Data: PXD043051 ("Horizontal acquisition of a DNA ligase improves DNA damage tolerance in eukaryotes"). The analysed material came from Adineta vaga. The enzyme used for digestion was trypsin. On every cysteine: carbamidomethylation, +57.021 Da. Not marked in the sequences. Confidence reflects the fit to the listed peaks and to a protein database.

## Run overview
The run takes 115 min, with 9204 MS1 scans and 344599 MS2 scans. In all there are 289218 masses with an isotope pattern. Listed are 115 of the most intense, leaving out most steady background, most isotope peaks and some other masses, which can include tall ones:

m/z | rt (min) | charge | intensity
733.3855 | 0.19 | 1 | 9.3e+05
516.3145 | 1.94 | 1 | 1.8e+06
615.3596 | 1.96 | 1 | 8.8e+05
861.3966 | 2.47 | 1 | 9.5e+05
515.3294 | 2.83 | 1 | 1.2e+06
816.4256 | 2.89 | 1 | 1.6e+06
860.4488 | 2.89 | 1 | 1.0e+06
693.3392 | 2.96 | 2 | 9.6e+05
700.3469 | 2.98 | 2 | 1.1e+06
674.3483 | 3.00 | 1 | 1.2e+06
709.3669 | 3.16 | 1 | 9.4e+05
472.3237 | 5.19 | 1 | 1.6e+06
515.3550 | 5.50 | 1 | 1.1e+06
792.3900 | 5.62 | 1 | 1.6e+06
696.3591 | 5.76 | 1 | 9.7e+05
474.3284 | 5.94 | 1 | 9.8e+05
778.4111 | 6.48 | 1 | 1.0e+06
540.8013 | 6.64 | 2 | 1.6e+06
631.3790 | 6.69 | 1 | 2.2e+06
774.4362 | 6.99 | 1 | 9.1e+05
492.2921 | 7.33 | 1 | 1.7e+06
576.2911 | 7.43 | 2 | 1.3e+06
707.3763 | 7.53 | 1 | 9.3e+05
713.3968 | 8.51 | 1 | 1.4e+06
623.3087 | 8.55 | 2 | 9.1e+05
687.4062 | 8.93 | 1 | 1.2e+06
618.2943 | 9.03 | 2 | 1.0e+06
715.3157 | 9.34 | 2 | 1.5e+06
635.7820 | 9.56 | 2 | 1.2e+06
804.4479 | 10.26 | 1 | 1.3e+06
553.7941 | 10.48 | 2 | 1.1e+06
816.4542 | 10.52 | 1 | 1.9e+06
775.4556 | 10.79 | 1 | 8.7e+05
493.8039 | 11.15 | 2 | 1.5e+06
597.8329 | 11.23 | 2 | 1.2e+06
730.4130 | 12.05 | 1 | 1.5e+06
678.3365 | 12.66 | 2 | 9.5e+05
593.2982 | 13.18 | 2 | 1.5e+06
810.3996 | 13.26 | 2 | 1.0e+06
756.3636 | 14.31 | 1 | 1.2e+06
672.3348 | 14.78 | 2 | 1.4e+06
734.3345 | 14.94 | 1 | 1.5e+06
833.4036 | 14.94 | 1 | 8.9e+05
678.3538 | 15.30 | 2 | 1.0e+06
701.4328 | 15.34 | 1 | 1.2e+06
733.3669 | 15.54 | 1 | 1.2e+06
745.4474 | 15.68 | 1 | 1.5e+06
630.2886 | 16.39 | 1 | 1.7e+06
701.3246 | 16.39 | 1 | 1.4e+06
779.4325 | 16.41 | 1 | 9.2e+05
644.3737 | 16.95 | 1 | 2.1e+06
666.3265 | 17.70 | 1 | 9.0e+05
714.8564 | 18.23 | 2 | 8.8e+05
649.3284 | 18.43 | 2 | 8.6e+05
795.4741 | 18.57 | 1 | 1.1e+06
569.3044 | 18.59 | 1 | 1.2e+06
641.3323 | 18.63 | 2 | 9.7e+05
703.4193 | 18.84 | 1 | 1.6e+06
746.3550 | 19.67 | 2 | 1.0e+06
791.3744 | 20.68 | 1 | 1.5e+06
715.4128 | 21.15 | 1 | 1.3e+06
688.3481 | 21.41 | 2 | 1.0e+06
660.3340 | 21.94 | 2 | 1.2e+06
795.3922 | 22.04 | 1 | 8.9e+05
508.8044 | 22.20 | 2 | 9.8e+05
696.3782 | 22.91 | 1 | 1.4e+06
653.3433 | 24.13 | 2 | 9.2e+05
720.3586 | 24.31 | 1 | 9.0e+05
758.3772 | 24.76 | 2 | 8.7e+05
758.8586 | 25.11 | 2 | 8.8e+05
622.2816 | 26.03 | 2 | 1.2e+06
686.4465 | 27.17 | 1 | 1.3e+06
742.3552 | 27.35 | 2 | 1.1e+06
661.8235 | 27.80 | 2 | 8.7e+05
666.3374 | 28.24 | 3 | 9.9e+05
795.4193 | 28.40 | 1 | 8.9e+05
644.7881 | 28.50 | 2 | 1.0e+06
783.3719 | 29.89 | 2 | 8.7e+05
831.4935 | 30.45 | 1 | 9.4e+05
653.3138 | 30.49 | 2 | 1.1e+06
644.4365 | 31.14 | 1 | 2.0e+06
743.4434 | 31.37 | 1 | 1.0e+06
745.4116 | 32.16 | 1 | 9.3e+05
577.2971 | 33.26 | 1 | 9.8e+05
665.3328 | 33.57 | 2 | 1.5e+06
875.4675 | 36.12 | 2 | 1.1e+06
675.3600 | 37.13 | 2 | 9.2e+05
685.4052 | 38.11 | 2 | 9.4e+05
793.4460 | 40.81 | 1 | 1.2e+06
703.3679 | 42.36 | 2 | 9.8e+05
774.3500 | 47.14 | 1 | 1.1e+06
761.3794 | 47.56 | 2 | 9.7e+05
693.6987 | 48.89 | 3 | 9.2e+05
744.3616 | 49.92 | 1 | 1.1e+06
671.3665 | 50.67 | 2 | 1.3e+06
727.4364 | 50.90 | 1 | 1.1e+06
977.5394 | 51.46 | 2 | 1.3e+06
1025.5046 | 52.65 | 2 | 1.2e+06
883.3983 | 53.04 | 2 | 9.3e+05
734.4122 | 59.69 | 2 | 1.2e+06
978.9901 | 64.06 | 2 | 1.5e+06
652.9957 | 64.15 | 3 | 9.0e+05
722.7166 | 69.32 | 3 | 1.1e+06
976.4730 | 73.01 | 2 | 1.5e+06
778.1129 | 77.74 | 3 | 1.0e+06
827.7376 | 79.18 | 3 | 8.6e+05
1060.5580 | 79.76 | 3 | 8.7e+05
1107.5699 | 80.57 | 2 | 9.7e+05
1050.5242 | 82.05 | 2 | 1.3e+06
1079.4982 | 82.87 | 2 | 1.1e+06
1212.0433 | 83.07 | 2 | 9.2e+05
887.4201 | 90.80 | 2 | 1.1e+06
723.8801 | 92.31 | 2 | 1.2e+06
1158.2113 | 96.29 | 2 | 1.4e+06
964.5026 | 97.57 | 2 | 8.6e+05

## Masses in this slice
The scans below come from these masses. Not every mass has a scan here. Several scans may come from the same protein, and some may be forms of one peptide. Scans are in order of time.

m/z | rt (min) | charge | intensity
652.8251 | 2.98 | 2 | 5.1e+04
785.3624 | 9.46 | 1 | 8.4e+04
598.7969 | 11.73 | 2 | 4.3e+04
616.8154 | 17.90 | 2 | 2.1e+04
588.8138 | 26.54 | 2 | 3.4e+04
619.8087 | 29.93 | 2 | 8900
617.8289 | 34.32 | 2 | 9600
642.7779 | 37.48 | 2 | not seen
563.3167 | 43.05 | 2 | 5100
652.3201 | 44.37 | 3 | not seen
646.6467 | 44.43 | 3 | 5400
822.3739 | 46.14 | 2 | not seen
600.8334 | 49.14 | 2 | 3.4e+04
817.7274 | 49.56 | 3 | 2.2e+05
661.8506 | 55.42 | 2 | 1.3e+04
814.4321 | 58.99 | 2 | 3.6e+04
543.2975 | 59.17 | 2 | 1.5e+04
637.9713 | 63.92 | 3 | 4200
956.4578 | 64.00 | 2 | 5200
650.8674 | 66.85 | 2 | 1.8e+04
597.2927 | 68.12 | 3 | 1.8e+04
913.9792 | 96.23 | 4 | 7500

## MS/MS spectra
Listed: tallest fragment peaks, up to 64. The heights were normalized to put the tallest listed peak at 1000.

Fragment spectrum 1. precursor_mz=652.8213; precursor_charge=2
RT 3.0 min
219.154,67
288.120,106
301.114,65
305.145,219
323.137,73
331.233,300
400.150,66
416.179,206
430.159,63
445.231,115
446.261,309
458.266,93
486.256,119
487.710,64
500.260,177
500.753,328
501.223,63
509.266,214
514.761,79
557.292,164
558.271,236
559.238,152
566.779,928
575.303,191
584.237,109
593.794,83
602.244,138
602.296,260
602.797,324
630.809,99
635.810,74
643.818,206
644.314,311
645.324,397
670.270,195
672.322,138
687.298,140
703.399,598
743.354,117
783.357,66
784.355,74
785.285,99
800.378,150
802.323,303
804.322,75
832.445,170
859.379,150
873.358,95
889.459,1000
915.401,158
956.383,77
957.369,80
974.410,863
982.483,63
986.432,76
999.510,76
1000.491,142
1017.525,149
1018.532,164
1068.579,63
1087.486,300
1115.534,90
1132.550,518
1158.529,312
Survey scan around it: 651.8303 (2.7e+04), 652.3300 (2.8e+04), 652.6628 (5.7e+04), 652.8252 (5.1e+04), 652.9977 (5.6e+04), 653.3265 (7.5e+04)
Ions assigned:
| m/z | ion |
|---|---|
| 331.233 | y3 |
| 446.261 | y4 |
| 575.303 | y5 |
| 703.399 | y6 |
| 832.445 | y7 |
| 889.459 | y8 |
| 445.231 | y8++ |
| 1017.525 | y9 |
| 509.266 | y9++ |
| 1132.550 | y10 |
| 566.779 | y10++ |
| 602.296 | y11++ |
| 288.120 | b3 |
| 416.179 | b4 |
| 602.244 | b6 |
| 859.379 | b8 |
| 974.410 | b9 |
| 487.710 | b9++ |
| 1087.486 | b10 |
| 1158.529 | b11 |
| 557.292 | y5-H2O |
| 558.271 | y5-NH3 |
| 999.510 | y9-H2O |
| 1000.491 | y9-NH3 |
| 500.260 | y9-H2O++ |
| 500.753 | y9-NH3++ |
| 1115.534 | y10-NH3 |
| 584.237 | b6-H2O |
| 957.369 | b9-NH3 |
| 643.818 | precursor-H2O++ |
| 644.314 | precursor-NH3++ |
| 301.114 | int DQG |
| 430.159 | int DQGE |
| 486.256 | int KEDI |
| 602.797 | y11++ iso1 |
| 1018.532 | y9 iso1 |
Best match: TADQGEKEDIAK [almost certain]

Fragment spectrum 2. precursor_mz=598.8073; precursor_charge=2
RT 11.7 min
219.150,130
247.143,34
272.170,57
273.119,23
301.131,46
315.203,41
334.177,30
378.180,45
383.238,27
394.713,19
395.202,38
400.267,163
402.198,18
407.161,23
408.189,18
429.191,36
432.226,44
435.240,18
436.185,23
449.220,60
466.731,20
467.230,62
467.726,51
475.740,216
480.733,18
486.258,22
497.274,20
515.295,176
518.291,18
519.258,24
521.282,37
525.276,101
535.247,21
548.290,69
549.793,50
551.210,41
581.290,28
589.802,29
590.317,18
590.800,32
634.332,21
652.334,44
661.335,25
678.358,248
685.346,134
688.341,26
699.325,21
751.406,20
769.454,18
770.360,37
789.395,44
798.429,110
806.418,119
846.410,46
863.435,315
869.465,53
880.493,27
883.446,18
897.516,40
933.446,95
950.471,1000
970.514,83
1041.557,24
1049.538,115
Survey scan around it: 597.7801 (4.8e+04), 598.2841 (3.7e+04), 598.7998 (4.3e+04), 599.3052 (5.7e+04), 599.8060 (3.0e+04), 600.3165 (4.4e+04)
Ions assigned:
| m/z | ion |
|---|---|
| 272.170 | y2 |
| 400.267 | y3 |
| 515.295 | y4 |
| 678.358 | y5 |
| 806.418 | y6 |
| 863.435 | y7 |
| 432.226 | y7++ |
| 950.471 | y8 |
| 475.740 | y8++ |
| 1049.538 | y9 |
| 525.276 | y9++ |
| 247.143 | b2 |
| 334.177 | b3 |
| 519.258 | b5 |
| 383.238 | y3-NH3 |
| 661.335 | y5-NH3 |
| 789.395 | y6-NH3 |
| 395.202 | y6-NH3++ |
| 846.410 | y7-NH3 |
| 933.446 | y8-NH3 |
| 466.731 | y8-H2O++ |
| 467.230 | y8-NH3++ |
| 219.150 | a2 |
| 589.802 | precursor-H2O++ |
| 273.119 | int SGQ |
| 436.185 | int SGQY |
Best match: FVSGQYDKPR [almost certain]
Probably mixed in: YHQVNGALPAK/2 at m/z 599.32, with b2 301.131, y3 315.203, b3 429.191, b6 699.325, y8 769.454, b7 770.360, b8 883.446, y9 897.516

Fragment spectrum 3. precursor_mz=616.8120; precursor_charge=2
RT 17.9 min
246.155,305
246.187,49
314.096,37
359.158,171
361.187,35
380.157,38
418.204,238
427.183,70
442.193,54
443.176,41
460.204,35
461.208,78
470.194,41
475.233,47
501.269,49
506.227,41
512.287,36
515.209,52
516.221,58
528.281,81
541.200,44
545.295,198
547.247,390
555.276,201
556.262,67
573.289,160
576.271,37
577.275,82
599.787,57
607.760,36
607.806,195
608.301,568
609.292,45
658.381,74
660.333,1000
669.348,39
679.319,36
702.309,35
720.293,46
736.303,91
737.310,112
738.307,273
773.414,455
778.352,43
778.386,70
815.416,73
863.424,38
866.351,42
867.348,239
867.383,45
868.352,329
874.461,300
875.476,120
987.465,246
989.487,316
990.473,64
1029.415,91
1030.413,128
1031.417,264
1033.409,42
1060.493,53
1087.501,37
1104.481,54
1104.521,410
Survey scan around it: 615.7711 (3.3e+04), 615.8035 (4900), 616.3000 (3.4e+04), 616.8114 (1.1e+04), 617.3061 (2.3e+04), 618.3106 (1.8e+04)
Ions assigned:
| m/z | ion |
|---|---|
| 246.155 | y2 |
| 361.187 | y3 |
| 418.204 | y4 |
| 547.247 | y5 |
| 660.333 | y6 |
| 773.414 | y7 |
| 874.461 | y8 |
| 989.487 | y9 |
| 1104.521 | y10 |
| 359.158 | b3 |
| 460.204 | b4 |
| 573.289 | b5 |
| 815.416 | b7 |
| 987.465 | b9 |
| 1087.501 | y10-NH3 |
| 442.193 | b4-H2O |
| 443.176 | b4-NH3 |
| 555.276 | b5-H2O |
| 556.262 | b5-NH3 |
| 669.348 | b6-NH3 |
| 545.295 | a5 |
| 607.806 | precursor-H2O++ |
| 608.301 | precursor-NH3++ |
Best match: KDDTILEGDAR [almost certain]

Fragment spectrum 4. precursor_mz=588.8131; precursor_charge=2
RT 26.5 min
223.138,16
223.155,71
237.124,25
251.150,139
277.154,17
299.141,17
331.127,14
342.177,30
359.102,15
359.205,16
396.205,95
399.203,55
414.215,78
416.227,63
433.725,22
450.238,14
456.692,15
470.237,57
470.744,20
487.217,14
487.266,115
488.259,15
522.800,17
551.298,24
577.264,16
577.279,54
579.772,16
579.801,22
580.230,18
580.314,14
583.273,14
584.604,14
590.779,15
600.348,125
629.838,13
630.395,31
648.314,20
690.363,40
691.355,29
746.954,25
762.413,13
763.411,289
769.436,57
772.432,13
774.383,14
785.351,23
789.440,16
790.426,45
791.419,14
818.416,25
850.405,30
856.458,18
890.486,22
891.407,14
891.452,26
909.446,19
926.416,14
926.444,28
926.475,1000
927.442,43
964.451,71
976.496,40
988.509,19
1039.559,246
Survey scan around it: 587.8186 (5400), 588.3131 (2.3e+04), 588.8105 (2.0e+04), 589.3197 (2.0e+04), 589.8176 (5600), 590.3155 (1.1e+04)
Ions assigned:
| m/z | ion |
|---|---|
| 359.205 | y3 |
| 416.227 | y4 |
| 487.266 | y5 |
| 600.348 | y6 |
| 763.411 | y7 |
| 926.475 | y8 |
| 1039.559 | y9 |
| 251.150 | b2 |
| 414.215 | b3 |
| 577.279 | b4 |
| 690.363 | b5 |
| 818.416 | b7 |
| 342.177 | y3-NH3 |
| 399.203 | y4-NH3 |
| 470.237 | y5-NH3 |
| 909.446 | y8-NH3 |
| 396.205 | b3-H2O |
| 223.155 | a2 |
| 790.426 | a7 |
| 277.154 | int IY |
Best match: HIYYLAGPSR [almost certain]

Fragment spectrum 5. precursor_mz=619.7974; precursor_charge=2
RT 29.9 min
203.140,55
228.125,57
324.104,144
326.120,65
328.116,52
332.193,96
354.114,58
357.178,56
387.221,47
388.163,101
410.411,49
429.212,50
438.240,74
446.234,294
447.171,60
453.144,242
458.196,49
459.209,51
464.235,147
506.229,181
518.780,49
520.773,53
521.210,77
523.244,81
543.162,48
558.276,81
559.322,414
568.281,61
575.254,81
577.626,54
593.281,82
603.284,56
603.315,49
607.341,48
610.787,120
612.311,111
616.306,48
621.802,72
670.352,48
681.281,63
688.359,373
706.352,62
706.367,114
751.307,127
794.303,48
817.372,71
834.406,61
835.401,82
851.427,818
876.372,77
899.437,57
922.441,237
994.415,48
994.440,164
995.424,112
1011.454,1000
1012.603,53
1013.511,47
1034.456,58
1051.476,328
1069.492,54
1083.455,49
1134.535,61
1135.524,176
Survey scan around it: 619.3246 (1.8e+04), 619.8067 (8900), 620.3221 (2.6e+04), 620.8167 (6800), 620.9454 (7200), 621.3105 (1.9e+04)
Ions assigned:
| m/z | ion |
|---|---|
| 464.235 | y4 |
| 593.281 | y5 |
| 706.367 | y6 |
| 835.401 | y7 |
| 922.441 | y8 |
| 1051.476 | y9 |
| 688.359 | y6-H2O |
| 1034.456 | y9-NH3 |
| 610.787 | precursor-NH3++ |
Best match: SVESELETDTK at M+1 [almost certain]

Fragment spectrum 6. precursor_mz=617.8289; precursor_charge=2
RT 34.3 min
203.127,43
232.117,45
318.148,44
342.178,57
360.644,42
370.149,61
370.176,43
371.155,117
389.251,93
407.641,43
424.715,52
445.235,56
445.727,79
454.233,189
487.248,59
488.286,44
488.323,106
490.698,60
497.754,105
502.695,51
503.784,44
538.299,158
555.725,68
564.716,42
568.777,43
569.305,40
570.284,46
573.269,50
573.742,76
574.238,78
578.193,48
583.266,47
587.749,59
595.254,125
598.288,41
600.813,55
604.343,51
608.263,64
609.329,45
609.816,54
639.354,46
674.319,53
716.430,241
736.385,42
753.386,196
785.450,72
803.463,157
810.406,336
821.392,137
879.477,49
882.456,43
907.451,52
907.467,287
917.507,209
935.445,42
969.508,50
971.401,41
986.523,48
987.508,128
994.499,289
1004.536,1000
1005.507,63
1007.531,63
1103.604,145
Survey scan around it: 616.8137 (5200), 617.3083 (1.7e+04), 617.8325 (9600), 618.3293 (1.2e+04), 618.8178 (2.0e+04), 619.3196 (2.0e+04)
Ions assigned:
| m/z | ion |
|---|---|
| 389.251 | y3 |
| 488.323 | y4 |
| 716.430 | y6 |
| 803.463 | y7 |
| 917.507 | y8 |
| 1004.536 | y9 |
| 1103.604 | y10 |
| 318.148 | b3 |
| 785.450 | y7-H2O |
| 986.523 | y9-H2O |
| 987.508 | y9-NH3 |
Best match: MVSNSVEVITR [almost certain]

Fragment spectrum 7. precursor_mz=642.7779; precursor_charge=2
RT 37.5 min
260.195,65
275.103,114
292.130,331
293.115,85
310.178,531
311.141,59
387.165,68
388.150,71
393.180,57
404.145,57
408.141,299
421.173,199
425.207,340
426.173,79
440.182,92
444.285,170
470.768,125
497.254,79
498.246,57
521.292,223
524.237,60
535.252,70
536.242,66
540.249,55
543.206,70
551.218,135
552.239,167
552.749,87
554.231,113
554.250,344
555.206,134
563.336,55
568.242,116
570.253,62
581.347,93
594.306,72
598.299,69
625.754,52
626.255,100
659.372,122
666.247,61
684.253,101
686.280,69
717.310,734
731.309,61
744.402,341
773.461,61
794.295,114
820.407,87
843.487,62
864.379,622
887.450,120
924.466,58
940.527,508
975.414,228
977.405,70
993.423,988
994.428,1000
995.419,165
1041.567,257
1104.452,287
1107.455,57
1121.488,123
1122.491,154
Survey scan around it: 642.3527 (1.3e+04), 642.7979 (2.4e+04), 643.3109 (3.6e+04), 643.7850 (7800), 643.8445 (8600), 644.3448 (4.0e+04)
Ions assigned:
| m/z | ion |
|---|---|
| 310.178 | y2 |
| 425.207 | y3 |
| 554.250 | y4 |
| 717.310 | y5 |
| 864.379 | y6 |
| 993.423 | y7 |
| 1121.488 | y8 |
| 292.130 | b2 |
| 421.173 | b3 |
| 568.242 | b4 |
| 731.309 | b5 |
| 536.242 | y4-H2O |
| 975.414 | y7-H2O |
| 1104.452 | y8-NH3 |
| 552.239 | y8-H2O++ |
| 275.103 | b2-NH3 |
| 404.145 | b3-NH3 |
| 551.218 | b4-NH3 |
| 393.180 | a3 |
| 540.249 | a4 |
| 293.115 | int YE |
| 311.141 | int FY |
| 408.141 | int YED |
| 440.182 | int EFY |
| 994.428 | y7 iso1 |
| 1122.491 | y8 iso1 |
Best match: YQEFYEDYK [almost certain]

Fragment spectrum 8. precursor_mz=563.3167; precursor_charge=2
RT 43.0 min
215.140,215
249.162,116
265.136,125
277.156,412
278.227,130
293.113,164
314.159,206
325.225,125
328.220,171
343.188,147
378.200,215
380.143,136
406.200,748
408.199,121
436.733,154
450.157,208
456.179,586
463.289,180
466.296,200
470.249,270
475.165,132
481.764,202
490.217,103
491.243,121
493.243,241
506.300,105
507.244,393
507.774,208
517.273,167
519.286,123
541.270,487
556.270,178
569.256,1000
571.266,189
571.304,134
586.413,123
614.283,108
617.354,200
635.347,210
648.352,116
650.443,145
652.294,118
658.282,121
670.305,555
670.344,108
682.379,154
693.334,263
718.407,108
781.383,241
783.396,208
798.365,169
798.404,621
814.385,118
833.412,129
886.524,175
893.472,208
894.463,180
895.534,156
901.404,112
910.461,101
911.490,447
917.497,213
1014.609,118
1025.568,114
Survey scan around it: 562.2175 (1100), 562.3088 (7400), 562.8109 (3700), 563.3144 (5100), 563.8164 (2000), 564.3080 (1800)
Ions assigned: no assignments
Best match: no peptide assigned

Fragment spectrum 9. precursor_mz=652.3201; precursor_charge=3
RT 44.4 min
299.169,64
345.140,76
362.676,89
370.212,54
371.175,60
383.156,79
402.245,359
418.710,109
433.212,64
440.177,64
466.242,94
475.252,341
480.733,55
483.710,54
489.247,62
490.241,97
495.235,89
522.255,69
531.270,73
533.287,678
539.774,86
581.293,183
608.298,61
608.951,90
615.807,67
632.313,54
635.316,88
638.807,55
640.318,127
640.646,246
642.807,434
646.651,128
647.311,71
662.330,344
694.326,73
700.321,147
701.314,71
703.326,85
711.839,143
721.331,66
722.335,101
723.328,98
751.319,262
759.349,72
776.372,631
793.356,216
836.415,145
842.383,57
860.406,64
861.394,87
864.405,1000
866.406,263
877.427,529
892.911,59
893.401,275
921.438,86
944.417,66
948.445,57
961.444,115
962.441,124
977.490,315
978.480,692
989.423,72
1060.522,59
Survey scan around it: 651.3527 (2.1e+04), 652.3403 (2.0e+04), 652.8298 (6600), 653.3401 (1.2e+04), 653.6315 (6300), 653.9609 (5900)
Ions assigned:
| m/z | ion |
|---|---|
| 402.245 | y4 |
| 533.287 | y5 |
| 662.330 | y6 |
| 776.372 | y7 |
| 877.427 | y8 |
| 978.480 | y9 |
| 921.438 | y16++ |
| 751.319 | b6 |
| 864.405 | b7 |
| 977.490 | b8 |
| 489.247 | b8++ |
| 539.774 | b9++ |
| 647.311 | b11++ |
| 711.839 | b12++ |
| 759.349 | y7-NH3 |
| 860.406 | y8-NH3 |
| 961.444 | y9-NH3 |
| 480.733 | b8-NH3++ |
| 1060.522 | b9-H2O |
| 581.293 | b10-H2O++ |
| 638.807 | b11-NH3++ |
| 703.326 | b12-NH3++ |
| 723.328 | a6 |
| 836.415 | a7 |
| 646.651 | precursor-NH3+++ |
| 345.140 | int TNE |
| 371.175 | int PCI |
| 962.441 | y9-NH3 iso1 |
Best match: LDQHPCIITTNEMGAVR [almost certain]

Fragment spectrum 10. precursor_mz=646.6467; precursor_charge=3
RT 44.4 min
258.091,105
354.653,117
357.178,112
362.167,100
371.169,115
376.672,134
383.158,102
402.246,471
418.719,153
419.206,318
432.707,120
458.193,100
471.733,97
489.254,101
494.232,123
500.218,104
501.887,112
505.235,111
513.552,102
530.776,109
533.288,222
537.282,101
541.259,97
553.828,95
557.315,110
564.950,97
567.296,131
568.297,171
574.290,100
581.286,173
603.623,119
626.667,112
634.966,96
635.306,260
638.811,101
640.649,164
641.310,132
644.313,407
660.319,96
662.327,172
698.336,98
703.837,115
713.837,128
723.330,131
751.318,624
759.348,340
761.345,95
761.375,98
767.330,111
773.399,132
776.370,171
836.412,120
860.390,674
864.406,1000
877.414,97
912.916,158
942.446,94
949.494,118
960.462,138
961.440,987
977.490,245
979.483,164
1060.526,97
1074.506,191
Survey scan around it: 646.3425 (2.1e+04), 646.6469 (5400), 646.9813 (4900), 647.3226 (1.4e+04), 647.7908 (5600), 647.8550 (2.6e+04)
Ions assigned: no assignments
Best match: unknown

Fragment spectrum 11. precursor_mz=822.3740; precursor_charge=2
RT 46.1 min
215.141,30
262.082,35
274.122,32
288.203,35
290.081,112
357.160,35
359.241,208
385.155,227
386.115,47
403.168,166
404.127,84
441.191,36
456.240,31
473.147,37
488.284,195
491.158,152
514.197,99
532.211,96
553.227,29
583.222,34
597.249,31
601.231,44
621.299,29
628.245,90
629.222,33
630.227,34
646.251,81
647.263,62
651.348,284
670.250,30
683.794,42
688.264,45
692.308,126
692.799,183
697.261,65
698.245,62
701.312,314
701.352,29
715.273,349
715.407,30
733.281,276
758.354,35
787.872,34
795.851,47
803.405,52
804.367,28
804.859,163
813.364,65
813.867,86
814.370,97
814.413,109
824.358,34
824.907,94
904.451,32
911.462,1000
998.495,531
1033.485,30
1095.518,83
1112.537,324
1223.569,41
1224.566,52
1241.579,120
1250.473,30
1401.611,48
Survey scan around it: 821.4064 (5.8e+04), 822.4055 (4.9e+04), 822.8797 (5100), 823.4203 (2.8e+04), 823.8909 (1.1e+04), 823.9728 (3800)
Ions assigned:
| m/z | ion |
|---|---|
| 288.203 | y2 |
| 359.241 | y3 |
| 488.284 | y4 |
| 651.348 | y5 |
| 814.413 | y6 |
| 911.462 | y7 |
| 456.240 | y7++ |
| 998.495 | y8 |
| 1112.537 | y9 |
| 1241.579 | y10 |
| 621.299 | y10++ |
| 1401.611 | y11 |
| 701.312 | y11++ |
| 403.168 | b3 |
| 532.211 | b4 |
| 646.251 | b5 |
| 733.281 | b6 |
| 1095.518 | y9-NH3 |
| 1223.569 | y10-H2O |
| 1224.566 | y10-NH3 |
| 692.308 | y11-H2O++ |
| 692.799 | y11-NH3++ |
| 385.155 | b3-H2O |
| 514.197 | b4-H2O |
| 628.245 | b5-H2O |
| 629.222 | b5-NH3 |
| 715.273 | b6-H2O |
| 215.141 | a2 |
| 813.364 | precursor-H2O++ |
| 813.867 | precursor-NH3++ |
| 274.122 | int LC |
| 290.081 | int CE |
| 386.115 | int CEN-H2O |
| 404.127 | int CEN |
| 491.158 | int CENS |
| 553.227 | int PYYE |
| 814.370 | precursor-NH3++ iso1 |
Best match: ELCENSPYYEAIR [almost certain]

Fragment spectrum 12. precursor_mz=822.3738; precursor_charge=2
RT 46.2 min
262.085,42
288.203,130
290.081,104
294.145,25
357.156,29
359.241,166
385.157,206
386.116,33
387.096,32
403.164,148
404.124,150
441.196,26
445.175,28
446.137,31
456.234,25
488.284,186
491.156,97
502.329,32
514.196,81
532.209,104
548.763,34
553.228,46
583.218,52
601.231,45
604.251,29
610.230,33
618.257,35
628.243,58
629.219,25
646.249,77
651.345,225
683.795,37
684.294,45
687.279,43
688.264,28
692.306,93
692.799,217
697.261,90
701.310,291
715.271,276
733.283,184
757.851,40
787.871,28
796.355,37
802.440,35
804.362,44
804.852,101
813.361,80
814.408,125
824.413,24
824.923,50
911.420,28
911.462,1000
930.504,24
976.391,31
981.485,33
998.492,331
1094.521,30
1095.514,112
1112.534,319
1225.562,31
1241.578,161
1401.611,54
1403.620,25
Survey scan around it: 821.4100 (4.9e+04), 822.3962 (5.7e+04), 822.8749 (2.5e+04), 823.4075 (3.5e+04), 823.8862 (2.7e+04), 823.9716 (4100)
The same precursor as scan 11 and at about the same time. Recurring here: scan 11's y6, y7, y7++, y8, y9, y10, y11 and y11++.
Ions assigned:
| m/z | ion |
|---|---|
| 288.203 | y2 |
| 359.241 | y3 |
| 488.284 | y4 |
| 651.345 | y5 |
| 814.408 | y6 |
| 911.462 | y7 |
| 456.234 | y7++ |
| 998.492 | y8 |
| 1112.534 | y9 |
| 1241.578 | y10 |
| 1401.611 | y11 |
| 701.310 | y11++ |
| 757.851 | y12++ |
| 403.164 | b3 |
| 532.209 | b4 |
| 646.249 | b5 |
| 733.283 | b6 |
| 1094.521 | y9-H2O |
| 1095.514 | y9-NH3 |
| 692.306 | y11-H2O++ |
| 692.799 | y11-NH3++ |
| 385.157 | b3-H2O |
| 514.196 | b4-H2O |
| 628.243 | b5-H2O |
| 629.219 | b5-NH3 |
| 715.271 | b6-H2O |
| 618.257 | a5 |
| 813.361 | precursor-H2O++ |
| 262.085 | int CE-CO |
| 290.081 | int CE |
| 404.124 | int CEN |
| 491.156 | int CENS |
| 553.228 | int PYYE |
Best match: ELCENSPYYEAIR [almost certain]

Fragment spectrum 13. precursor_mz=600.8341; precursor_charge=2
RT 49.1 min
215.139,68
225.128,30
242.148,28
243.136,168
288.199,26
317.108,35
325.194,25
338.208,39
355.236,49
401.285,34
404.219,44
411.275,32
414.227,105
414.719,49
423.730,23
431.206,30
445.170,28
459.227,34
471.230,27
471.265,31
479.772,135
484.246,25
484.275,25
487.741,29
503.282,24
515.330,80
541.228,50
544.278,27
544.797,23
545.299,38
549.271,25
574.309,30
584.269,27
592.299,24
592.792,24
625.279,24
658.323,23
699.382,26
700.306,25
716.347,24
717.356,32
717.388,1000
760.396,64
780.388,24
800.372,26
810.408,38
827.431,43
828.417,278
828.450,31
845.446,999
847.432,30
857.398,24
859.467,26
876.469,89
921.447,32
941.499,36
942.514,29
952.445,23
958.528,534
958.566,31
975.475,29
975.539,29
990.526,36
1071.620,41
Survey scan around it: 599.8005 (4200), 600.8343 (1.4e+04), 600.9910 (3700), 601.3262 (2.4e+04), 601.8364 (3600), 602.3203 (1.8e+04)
Ions assigned:
| m/z | ion |
|---|---|
| 288.199 | y2 |
| 401.285 | y3 |
| 515.330 | y4 |
| 717.388 | y6 |
| 845.446 | y7 |
| 958.528 | y8 |
| 479.772 | y8++ |
| 1071.620 | y9 |
| 243.136 | b2 |
| 484.275 | b4 |
| 800.372 | b7 |
| 699.382 | y6-H2O |
| 827.431 | y7-H2O |
| 828.417 | y7-NH3 |
| 414.227 | y7-H2O++ |
| 414.719 | y7-NH3++ |
| 941.499 | y8-NH3 |
| 471.265 | y8-NH3++ |
| 225.128 | b2-H2O |
| 338.208 | b3-H2O |
| 215.139 | a2 |
| 242.148 | int LQ |
| 317.108 | int DSN |
| 445.170 | int QDSN |
Best match: ELLQDSNLIR [almost certain]

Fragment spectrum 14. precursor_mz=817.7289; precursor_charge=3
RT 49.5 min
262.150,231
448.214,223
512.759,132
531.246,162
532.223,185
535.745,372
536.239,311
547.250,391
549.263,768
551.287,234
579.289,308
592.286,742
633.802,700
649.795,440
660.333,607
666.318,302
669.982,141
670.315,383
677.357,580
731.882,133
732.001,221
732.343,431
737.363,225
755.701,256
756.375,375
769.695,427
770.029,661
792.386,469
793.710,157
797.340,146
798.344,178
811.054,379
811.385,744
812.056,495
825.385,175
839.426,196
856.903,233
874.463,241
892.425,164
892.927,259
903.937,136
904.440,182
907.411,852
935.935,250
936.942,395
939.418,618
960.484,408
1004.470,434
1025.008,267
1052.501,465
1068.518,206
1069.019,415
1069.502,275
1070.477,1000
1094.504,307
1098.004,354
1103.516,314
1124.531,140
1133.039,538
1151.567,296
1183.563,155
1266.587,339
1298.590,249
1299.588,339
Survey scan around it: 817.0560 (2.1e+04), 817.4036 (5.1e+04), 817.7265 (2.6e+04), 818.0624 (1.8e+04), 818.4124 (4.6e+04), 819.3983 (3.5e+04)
Relative to scan 3, this peptide measures about 1218.56 Da heavier. Recurring here: that scan's y5, y6 and y8.
Ions assigned:
| m/z | ion |
|---|---|
| 547.250 | y5 |
| 660.333 | y6 |
| 874.463 | y8 |
| 839.426 | y15++ |
| 903.937 | y16++ |
| 960.484 | y17++ |
| 1025.008 | y18++ |
| 1068.518 | y19++ |
| 1133.039 | y20++ |
| 755.701 | y20+++ |
| 532.223 | b5 |
| 1103.516 | b20++ |
| 756.375 | y7-NH3 |
| 1124.531 | y20-NH3++ |
| 1094.504 | b20-H2O++ |
| 812.056 | precursor-NH3+++ |
| 904.440 | y16++ iso1 |
| 1069.019 | y19++ iso1 |
Best match: SVESELETDTKKDDTILEGDAR [highly likely]

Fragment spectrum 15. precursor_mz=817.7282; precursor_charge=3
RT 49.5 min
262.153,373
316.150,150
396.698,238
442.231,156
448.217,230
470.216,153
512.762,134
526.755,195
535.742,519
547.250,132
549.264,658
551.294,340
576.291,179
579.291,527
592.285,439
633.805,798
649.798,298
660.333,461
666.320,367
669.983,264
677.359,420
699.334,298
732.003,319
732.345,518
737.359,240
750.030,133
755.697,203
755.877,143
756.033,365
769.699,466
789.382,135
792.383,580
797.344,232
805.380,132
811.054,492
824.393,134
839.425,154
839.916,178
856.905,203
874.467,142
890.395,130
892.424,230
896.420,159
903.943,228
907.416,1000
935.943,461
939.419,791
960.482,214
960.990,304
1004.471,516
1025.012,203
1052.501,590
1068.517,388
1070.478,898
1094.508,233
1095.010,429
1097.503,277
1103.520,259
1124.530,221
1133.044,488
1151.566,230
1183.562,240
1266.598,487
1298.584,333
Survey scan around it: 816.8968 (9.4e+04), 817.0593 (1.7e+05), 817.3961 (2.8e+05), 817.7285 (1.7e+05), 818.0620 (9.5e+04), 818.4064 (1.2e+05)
Same precursor as scan 14 and at about the same time. Recurring here: scan 14's y8, y15++, y16++, y17++, y18++, y19++, y20++ and y20+++.
Ions assigned:
| m/z | ion |
|---|---|
| 547.250 | y5 |
| 660.333 | y6 |
| 874.467 | y8 |
| 839.425 | y15++ |
| 903.943 | y16++ |
| 960.482 | y17++ |
| 1025.012 | y18++ |
| 1068.517 | y19++ |
| 1133.044 | y20++ |
| 755.697 | y20+++ |
| 316.150 | b3 |
| 896.420 | b16++ |
| 1103.520 | b20++ |
| 1124.530 | y20-NH3++ |
| 1094.508 | b20-H2O++ |
| 1095.010 | b20-NH3++ |
| 756.033 | y20+++ iso1 |
| 960.990 | y17++ iso1 |
Best match: SVESELETDTKKDDTILEGDAR [highly likely]

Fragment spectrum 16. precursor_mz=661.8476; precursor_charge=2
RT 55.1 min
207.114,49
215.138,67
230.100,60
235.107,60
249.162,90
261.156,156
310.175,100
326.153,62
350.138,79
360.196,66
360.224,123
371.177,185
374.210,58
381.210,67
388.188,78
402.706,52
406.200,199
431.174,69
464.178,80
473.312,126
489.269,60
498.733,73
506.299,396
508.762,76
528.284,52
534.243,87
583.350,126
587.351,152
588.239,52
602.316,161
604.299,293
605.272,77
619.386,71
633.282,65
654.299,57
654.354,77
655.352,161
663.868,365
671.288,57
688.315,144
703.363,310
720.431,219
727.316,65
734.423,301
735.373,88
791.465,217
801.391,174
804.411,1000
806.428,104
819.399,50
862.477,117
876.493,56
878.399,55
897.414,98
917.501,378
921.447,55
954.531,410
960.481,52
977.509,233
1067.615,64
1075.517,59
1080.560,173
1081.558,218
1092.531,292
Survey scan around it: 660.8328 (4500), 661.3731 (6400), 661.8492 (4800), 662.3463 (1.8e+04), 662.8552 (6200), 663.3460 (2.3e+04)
Ions assigned:
| m/z | ion |
|---|---|
| 261.156 | y2 |
| 489.269 | y4 |
| 604.299 | y5 |
| 703.363 | y6 |
| 804.411 | y7 |
| 402.706 | y7++ |
| 917.501 | y8 |
| 1080.560 | y9 |
| 406.200 | b3 |
| 388.188 | b3-H2O |
| 602.316 | b5-H2O |
| 215.138 | a2 |
| 1081.558 | y9 iso1 |
Best match: EIYITVDDINK [almost certain]

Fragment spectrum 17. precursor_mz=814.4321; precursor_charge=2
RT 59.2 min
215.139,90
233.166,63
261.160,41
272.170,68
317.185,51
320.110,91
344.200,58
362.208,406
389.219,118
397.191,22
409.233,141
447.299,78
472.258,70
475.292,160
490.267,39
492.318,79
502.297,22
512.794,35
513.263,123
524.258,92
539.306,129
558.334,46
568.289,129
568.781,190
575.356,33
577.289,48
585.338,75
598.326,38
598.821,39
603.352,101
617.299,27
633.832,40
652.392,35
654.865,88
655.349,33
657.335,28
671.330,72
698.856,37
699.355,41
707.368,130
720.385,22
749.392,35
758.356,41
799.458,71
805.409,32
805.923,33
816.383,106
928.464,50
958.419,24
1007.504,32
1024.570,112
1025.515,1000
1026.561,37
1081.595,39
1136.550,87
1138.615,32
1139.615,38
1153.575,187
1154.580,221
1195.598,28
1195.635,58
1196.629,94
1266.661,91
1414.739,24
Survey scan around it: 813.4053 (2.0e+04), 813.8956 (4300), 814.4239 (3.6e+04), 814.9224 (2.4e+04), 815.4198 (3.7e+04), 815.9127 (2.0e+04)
Ions assigned:
| m/z | ion |
|---|---|
| 272.170 | y2 |
| 409.233 | y3 |
| 524.258 | y4 |
| 671.330 | y5 |
| 758.356 | y6 |
| 928.464 | y8 |
| 1025.515 | y9 |
| 513.263 | y9++ |
| 1153.575 | y10 |
| 577.289 | y10++ |
| 1266.661 | y11 |
| 633.832 | y11++ |
| 707.368 | y12++ |
| 215.139 | b2 |
| 362.208 | b3 |
| 475.292 | b4 |
| 603.352 | b5 |
| 1007.504 | y9-H2O |
| 1136.550 | y10-NH3 |
| 568.289 | y10-H2O++ |
| 568.781 | y10-NH3++ |
| 698.856 | y12-NH3++ |
| 344.200 | b3-H2O |
| 585.338 | b5-H2O |
| 447.299 | a4 |
| 575.356 | a5 |
| 805.923 | precursor-NH3++ |
| 233.166 | int IF-CO |
| 261.160 | int IF |
| 389.219 | int FIQ |
| 699.355 | y12-NH3++ iso1 |
| 1154.580 | y10 iso1 |
Best match: TIFIQPIGSFDHPR [almost certain]

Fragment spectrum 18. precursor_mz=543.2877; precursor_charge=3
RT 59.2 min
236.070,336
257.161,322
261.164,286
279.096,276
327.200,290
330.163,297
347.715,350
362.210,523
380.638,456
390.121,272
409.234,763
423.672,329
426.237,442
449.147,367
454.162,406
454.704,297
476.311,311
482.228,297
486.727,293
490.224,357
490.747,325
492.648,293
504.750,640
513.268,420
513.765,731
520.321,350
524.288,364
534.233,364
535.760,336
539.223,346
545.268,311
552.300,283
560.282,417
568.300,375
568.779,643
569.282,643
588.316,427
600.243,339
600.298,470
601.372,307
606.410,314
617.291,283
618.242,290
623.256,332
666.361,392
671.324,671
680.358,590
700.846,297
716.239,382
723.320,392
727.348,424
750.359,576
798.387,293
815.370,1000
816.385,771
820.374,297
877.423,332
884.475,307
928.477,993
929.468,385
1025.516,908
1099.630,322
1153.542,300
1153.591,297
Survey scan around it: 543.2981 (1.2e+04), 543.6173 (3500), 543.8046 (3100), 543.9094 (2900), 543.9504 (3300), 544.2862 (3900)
Same neutral mass as scan 17, in a different charge state and at about the same time. Shared peaks include that scan's b3, y3, y5, y8, y9, y9++ and y10.
Ions assigned:
| m/z | ion |
|---|---|
| 409.234 | y3 |
| 671.324 | y5 |
| 815.370 | y7 |
| 928.477 | y8 |
| 1025.516 | y9 |
| 513.268 | y9++ |
| 1153.591 | y10 |
| 362.210 | b3 |
| 504.750 | y9-NH3++ |
| 568.300 | y10-H2O++ |
| 568.779 | y10-NH3++ |
| 569.282 | y10-NH3++ iso1 |
Best match: TIFIQPIGSFDHPR [highly likely]

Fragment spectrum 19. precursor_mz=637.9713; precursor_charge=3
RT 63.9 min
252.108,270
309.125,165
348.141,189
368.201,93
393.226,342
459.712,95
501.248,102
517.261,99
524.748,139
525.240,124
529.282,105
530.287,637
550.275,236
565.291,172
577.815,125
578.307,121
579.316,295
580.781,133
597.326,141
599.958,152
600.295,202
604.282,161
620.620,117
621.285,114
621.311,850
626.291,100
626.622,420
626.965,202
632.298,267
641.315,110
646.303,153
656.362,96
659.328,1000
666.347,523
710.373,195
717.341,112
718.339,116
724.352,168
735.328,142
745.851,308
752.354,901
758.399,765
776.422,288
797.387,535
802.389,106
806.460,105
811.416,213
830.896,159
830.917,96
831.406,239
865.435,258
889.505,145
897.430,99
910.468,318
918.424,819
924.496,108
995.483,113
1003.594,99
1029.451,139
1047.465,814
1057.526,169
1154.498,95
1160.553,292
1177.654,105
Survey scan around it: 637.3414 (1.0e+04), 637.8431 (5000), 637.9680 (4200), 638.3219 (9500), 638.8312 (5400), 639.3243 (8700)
Ions assigned:
| m/z | ion |
|---|---|
| 393.226 | y3 |
| 530.287 | y4 |
| 659.328 | y5 |
| 758.399 | y6 |
| 918.424 | y7 |
| 459.712 | y7++ |
| 1047.465 | y8 |
| 1160.553 | y9 |
| 580.781 | y9++ |
| 646.303 | y10++ |
| 717.341 | y12++ |
| 745.851 | y13++ |
| 802.389 | y14++ |
| 830.896 | y15++ |
| 599.958 | y16+++ |
| 252.108 | b2 |
| 309.125 | b3 |
| 550.275 | b6 |
| 621.311 | b7 |
| 752.354 | b8 |
| 865.435 | b9 |
| 1154.498 | b11 |
| 641.315 | y5-H2O |
| 1029.451 | y8-H2O |
| 604.282 | b7-NH3 |
| 735.328 | b8-NH3 |
| 724.352 | a8 |
| 632.298 | precursor-NH3+++ |
| 600.295 | y16+++ iso1 |
Best match: NHGIGAAMLECVEHFAR [almost certain]

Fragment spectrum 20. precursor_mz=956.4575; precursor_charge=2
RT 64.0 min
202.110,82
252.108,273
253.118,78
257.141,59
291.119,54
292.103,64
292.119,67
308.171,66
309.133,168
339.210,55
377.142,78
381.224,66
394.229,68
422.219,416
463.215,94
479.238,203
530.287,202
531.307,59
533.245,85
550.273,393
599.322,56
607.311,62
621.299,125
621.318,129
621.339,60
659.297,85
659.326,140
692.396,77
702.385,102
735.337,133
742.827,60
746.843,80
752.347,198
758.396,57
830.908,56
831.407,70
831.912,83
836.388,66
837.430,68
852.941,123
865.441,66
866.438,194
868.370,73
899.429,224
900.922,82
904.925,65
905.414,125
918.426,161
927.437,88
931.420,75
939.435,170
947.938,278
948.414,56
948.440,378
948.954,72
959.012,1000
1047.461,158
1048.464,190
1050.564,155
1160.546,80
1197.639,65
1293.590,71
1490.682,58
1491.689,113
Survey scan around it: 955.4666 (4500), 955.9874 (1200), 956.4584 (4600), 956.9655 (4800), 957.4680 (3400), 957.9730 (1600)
The same neutral mass as scan 19, at another charge and at about the same time. Recurring here: scan 19's b9, y4, y5, y6, y7, y8, y9 and y15++.
Ions assigned:
| m/z | ion |
|---|---|
| 530.287 | y4 |
| 659.326 | y5 |
| 758.396 | y6 |
| 918.426 | y7 |
| 1047.461 | y8 |
| 1160.546 | y9 |
| 1490.682 | y13 |
| 830.908 | y15++ |
| 899.429 | y16++ |
| 252.108 | b2 |
| 309.133 | b3 |
| 422.219 | b4 |
| 479.238 | b5 |
| 550.273 | b6 |
| 621.318 | b7 |
| 752.347 | b8 |
| 865.441 | b9 |
| 291.119 | b3-H2O |
| 292.103 | b3-NH3 |
| 533.245 | b6-NH3 |
| 735.337 | b8-NH3 |
| 947.938 | precursor-NH3++ |
| 308.171 | int HGI |
| 831.407 | y15++ iso1 |
| 831.912 | y15++ iso2 |
| 948.440 | precursor-NH3++ iso1 |
| 1048.464 | y8 iso1 |
Best match: NHGIGAAMLECVEHFAR [almost certain]

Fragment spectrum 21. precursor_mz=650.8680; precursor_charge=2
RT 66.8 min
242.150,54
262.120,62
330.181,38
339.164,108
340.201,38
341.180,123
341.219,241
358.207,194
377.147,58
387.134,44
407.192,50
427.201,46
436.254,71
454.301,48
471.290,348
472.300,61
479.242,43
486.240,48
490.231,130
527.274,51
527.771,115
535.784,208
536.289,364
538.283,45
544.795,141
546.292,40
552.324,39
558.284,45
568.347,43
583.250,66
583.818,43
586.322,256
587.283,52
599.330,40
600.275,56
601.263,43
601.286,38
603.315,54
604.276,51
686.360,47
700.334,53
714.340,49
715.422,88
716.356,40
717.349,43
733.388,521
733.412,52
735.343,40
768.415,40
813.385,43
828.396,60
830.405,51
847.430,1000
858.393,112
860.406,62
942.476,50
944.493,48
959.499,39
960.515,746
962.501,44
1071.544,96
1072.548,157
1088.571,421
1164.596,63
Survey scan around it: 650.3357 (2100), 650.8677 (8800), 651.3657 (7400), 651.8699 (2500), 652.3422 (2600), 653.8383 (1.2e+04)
Ions assigned:
| m/z | ion |
|---|---|
| 358.207 | y3 |
| 471.290 | y4 |
| 586.322 | y5 |
| 733.388 | y6 |
| 847.430 | y7 |
| 960.515 | y8 |
| 1088.571 | y9 |
| 544.795 | y9++ |
| 341.219 | b3 |
| 454.301 | b4 |
| 568.347 | b5 |
| 715.422 | b6 |
| 341.180 | y3-NH3 |
| 716.356 | y6-NH3 |
| 830.405 | y7-NH3 |
| 1071.544 | y9-NH3 |
| 535.784 | y9-H2O++ |
| 242.150 | int LQ |
| 262.120 | int NF |
| 377.147 | int NFD |
| 490.231 | int LNFD |
Best match: VLQLNFDINPK [almost certain]

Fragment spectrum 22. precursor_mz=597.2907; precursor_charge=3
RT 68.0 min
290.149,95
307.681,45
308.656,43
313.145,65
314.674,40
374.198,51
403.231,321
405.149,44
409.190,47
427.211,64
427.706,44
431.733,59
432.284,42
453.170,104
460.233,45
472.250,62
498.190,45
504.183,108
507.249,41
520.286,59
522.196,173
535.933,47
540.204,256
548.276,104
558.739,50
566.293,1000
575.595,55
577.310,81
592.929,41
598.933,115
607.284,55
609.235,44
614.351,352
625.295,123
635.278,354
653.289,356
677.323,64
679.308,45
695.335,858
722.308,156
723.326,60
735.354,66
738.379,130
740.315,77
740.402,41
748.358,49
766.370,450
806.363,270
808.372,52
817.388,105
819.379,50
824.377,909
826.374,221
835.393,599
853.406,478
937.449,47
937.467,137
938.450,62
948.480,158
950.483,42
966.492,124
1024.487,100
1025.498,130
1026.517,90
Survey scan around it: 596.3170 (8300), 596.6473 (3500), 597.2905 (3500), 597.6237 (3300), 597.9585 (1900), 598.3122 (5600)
Ions assigned:
| m/z | ion |
|---|---|
| 290.149 | y2 |
| 403.231 | y3 |
| 566.293 | y4 |
| 695.335 | y5 |
| 824.377 | y6 |
| 937.467 | y7 |
| 1024.487 | y8 |
| 540.204 | b5 |
| 653.289 | b6 |
| 766.370 | b7 |
| 853.406 | b8 |
| 966.492 | b9 |
| 548.276 | y4-H2O |
| 677.323 | y5-H2O |
| 806.363 | y6-H2O |
| 460.233 | y7-H2O++ |
| 522.196 | b5-H2O |
| 635.278 | b6-H2O |
| 748.358 | b7-H2O |
| 835.393 | b8-H2O |
| 948.480 | b9-H2O |
| 625.295 | a6 |
| 738.379 | a7 |
Best match: (pyro)-EEQGNLISLEEYIDR [about even]

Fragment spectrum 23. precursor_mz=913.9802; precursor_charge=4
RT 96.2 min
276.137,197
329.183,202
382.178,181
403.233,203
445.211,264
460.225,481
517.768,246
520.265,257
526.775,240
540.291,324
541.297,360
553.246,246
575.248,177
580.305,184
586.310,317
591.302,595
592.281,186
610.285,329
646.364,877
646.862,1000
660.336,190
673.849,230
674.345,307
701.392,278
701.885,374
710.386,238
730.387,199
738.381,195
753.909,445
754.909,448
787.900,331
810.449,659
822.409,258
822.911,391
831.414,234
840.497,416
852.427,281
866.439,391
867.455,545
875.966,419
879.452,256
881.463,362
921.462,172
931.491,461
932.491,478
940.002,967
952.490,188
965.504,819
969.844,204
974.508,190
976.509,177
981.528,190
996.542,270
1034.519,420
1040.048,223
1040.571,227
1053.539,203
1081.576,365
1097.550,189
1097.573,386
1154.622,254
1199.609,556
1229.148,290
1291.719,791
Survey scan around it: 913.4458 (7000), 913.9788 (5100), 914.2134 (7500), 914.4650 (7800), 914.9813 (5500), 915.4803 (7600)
Ions assigned: no assignments
Best match: unassigned

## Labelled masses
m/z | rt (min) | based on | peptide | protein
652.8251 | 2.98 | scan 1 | TADQGEKEDIAK | Heat shock protein 83 (A0A815KI39)
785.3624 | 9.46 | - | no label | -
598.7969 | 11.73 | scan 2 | FVSGQYDKPR | Heat shock protein 83 (A0A815KI39)
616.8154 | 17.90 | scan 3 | KDDTILEGDAR | Heat shock protein 83 (A0A815KI39)
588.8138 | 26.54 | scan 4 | HIYYLAGPSR | Heat shock protein 83 (A0A815KI39)
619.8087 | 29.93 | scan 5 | SVESELETDTK at M+1 | Heat shock protein 83 (A0A815KI39)
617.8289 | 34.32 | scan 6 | MVSNSVEVITR | a variant or close relative of Heat shock protein 83 (A0A815KI39)
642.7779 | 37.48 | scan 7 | YQEFYEDYK | Heat shock protein 83 (A0A815KI39)
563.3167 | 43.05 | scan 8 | no label | -
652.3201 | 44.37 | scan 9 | LDQHPCIITTNEMGAVR | Heat shock protein 83 (A0A815KI39)
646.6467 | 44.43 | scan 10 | no label | -
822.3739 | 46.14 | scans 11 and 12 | ELCENSPYYEAIR | Heat shock protein 83 (A0A815KI39)
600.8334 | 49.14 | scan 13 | ELLQDSNLIR | Heat shock protein 83 (A0A815KI39)
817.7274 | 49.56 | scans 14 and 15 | SVESELETDTKKDDTILEGDAR | Heat shock protein 83 (A0A815KI39)
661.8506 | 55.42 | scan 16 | EIYITVDDINK | a variant or close relative of Heat shock protein 83 (A0A815KI39)
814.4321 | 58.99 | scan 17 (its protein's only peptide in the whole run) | TIFIQPIGSFDHPR | Archaemetzincin-2 (A0A814MN07) (rests on one peptide)
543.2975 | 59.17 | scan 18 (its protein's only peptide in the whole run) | TIFIQPIGSFDHPR | Archaemetzincin-2 (A0A814MN07) (rests on one peptide)
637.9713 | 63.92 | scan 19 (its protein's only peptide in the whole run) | NHGIGAAMLECVEHFAR | N-acetyltransferase domain-containing protein (A0A813MYP9) (rests on one peptide)
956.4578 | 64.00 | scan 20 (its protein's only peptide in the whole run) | NHGIGAAMLECVEHFAR | N-acetyltransferase domain-containing protein (A0A813MYP9) (rests on one peptide)
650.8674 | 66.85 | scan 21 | VLQLNFDINPK | Heat shock protein 83 (A0A815KI39)
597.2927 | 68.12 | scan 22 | (pyro)-EEQGNLISLEEYIDR (uncertain) | Heat shock protein 83 (A0A815KI39), if the peptide is right
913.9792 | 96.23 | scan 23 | no label | -

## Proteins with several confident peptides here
- Scans 1, 2, 3, 4, 5, 6, 7, 9, 11, 12, 13, 14, 15, 16 and 21: 13 peptides of Heat shock protein 83 (EDS130_LOCUS5577, A0A815KI39, Adineta ricciae) or of its close relatives. Scan 22 may belong here too.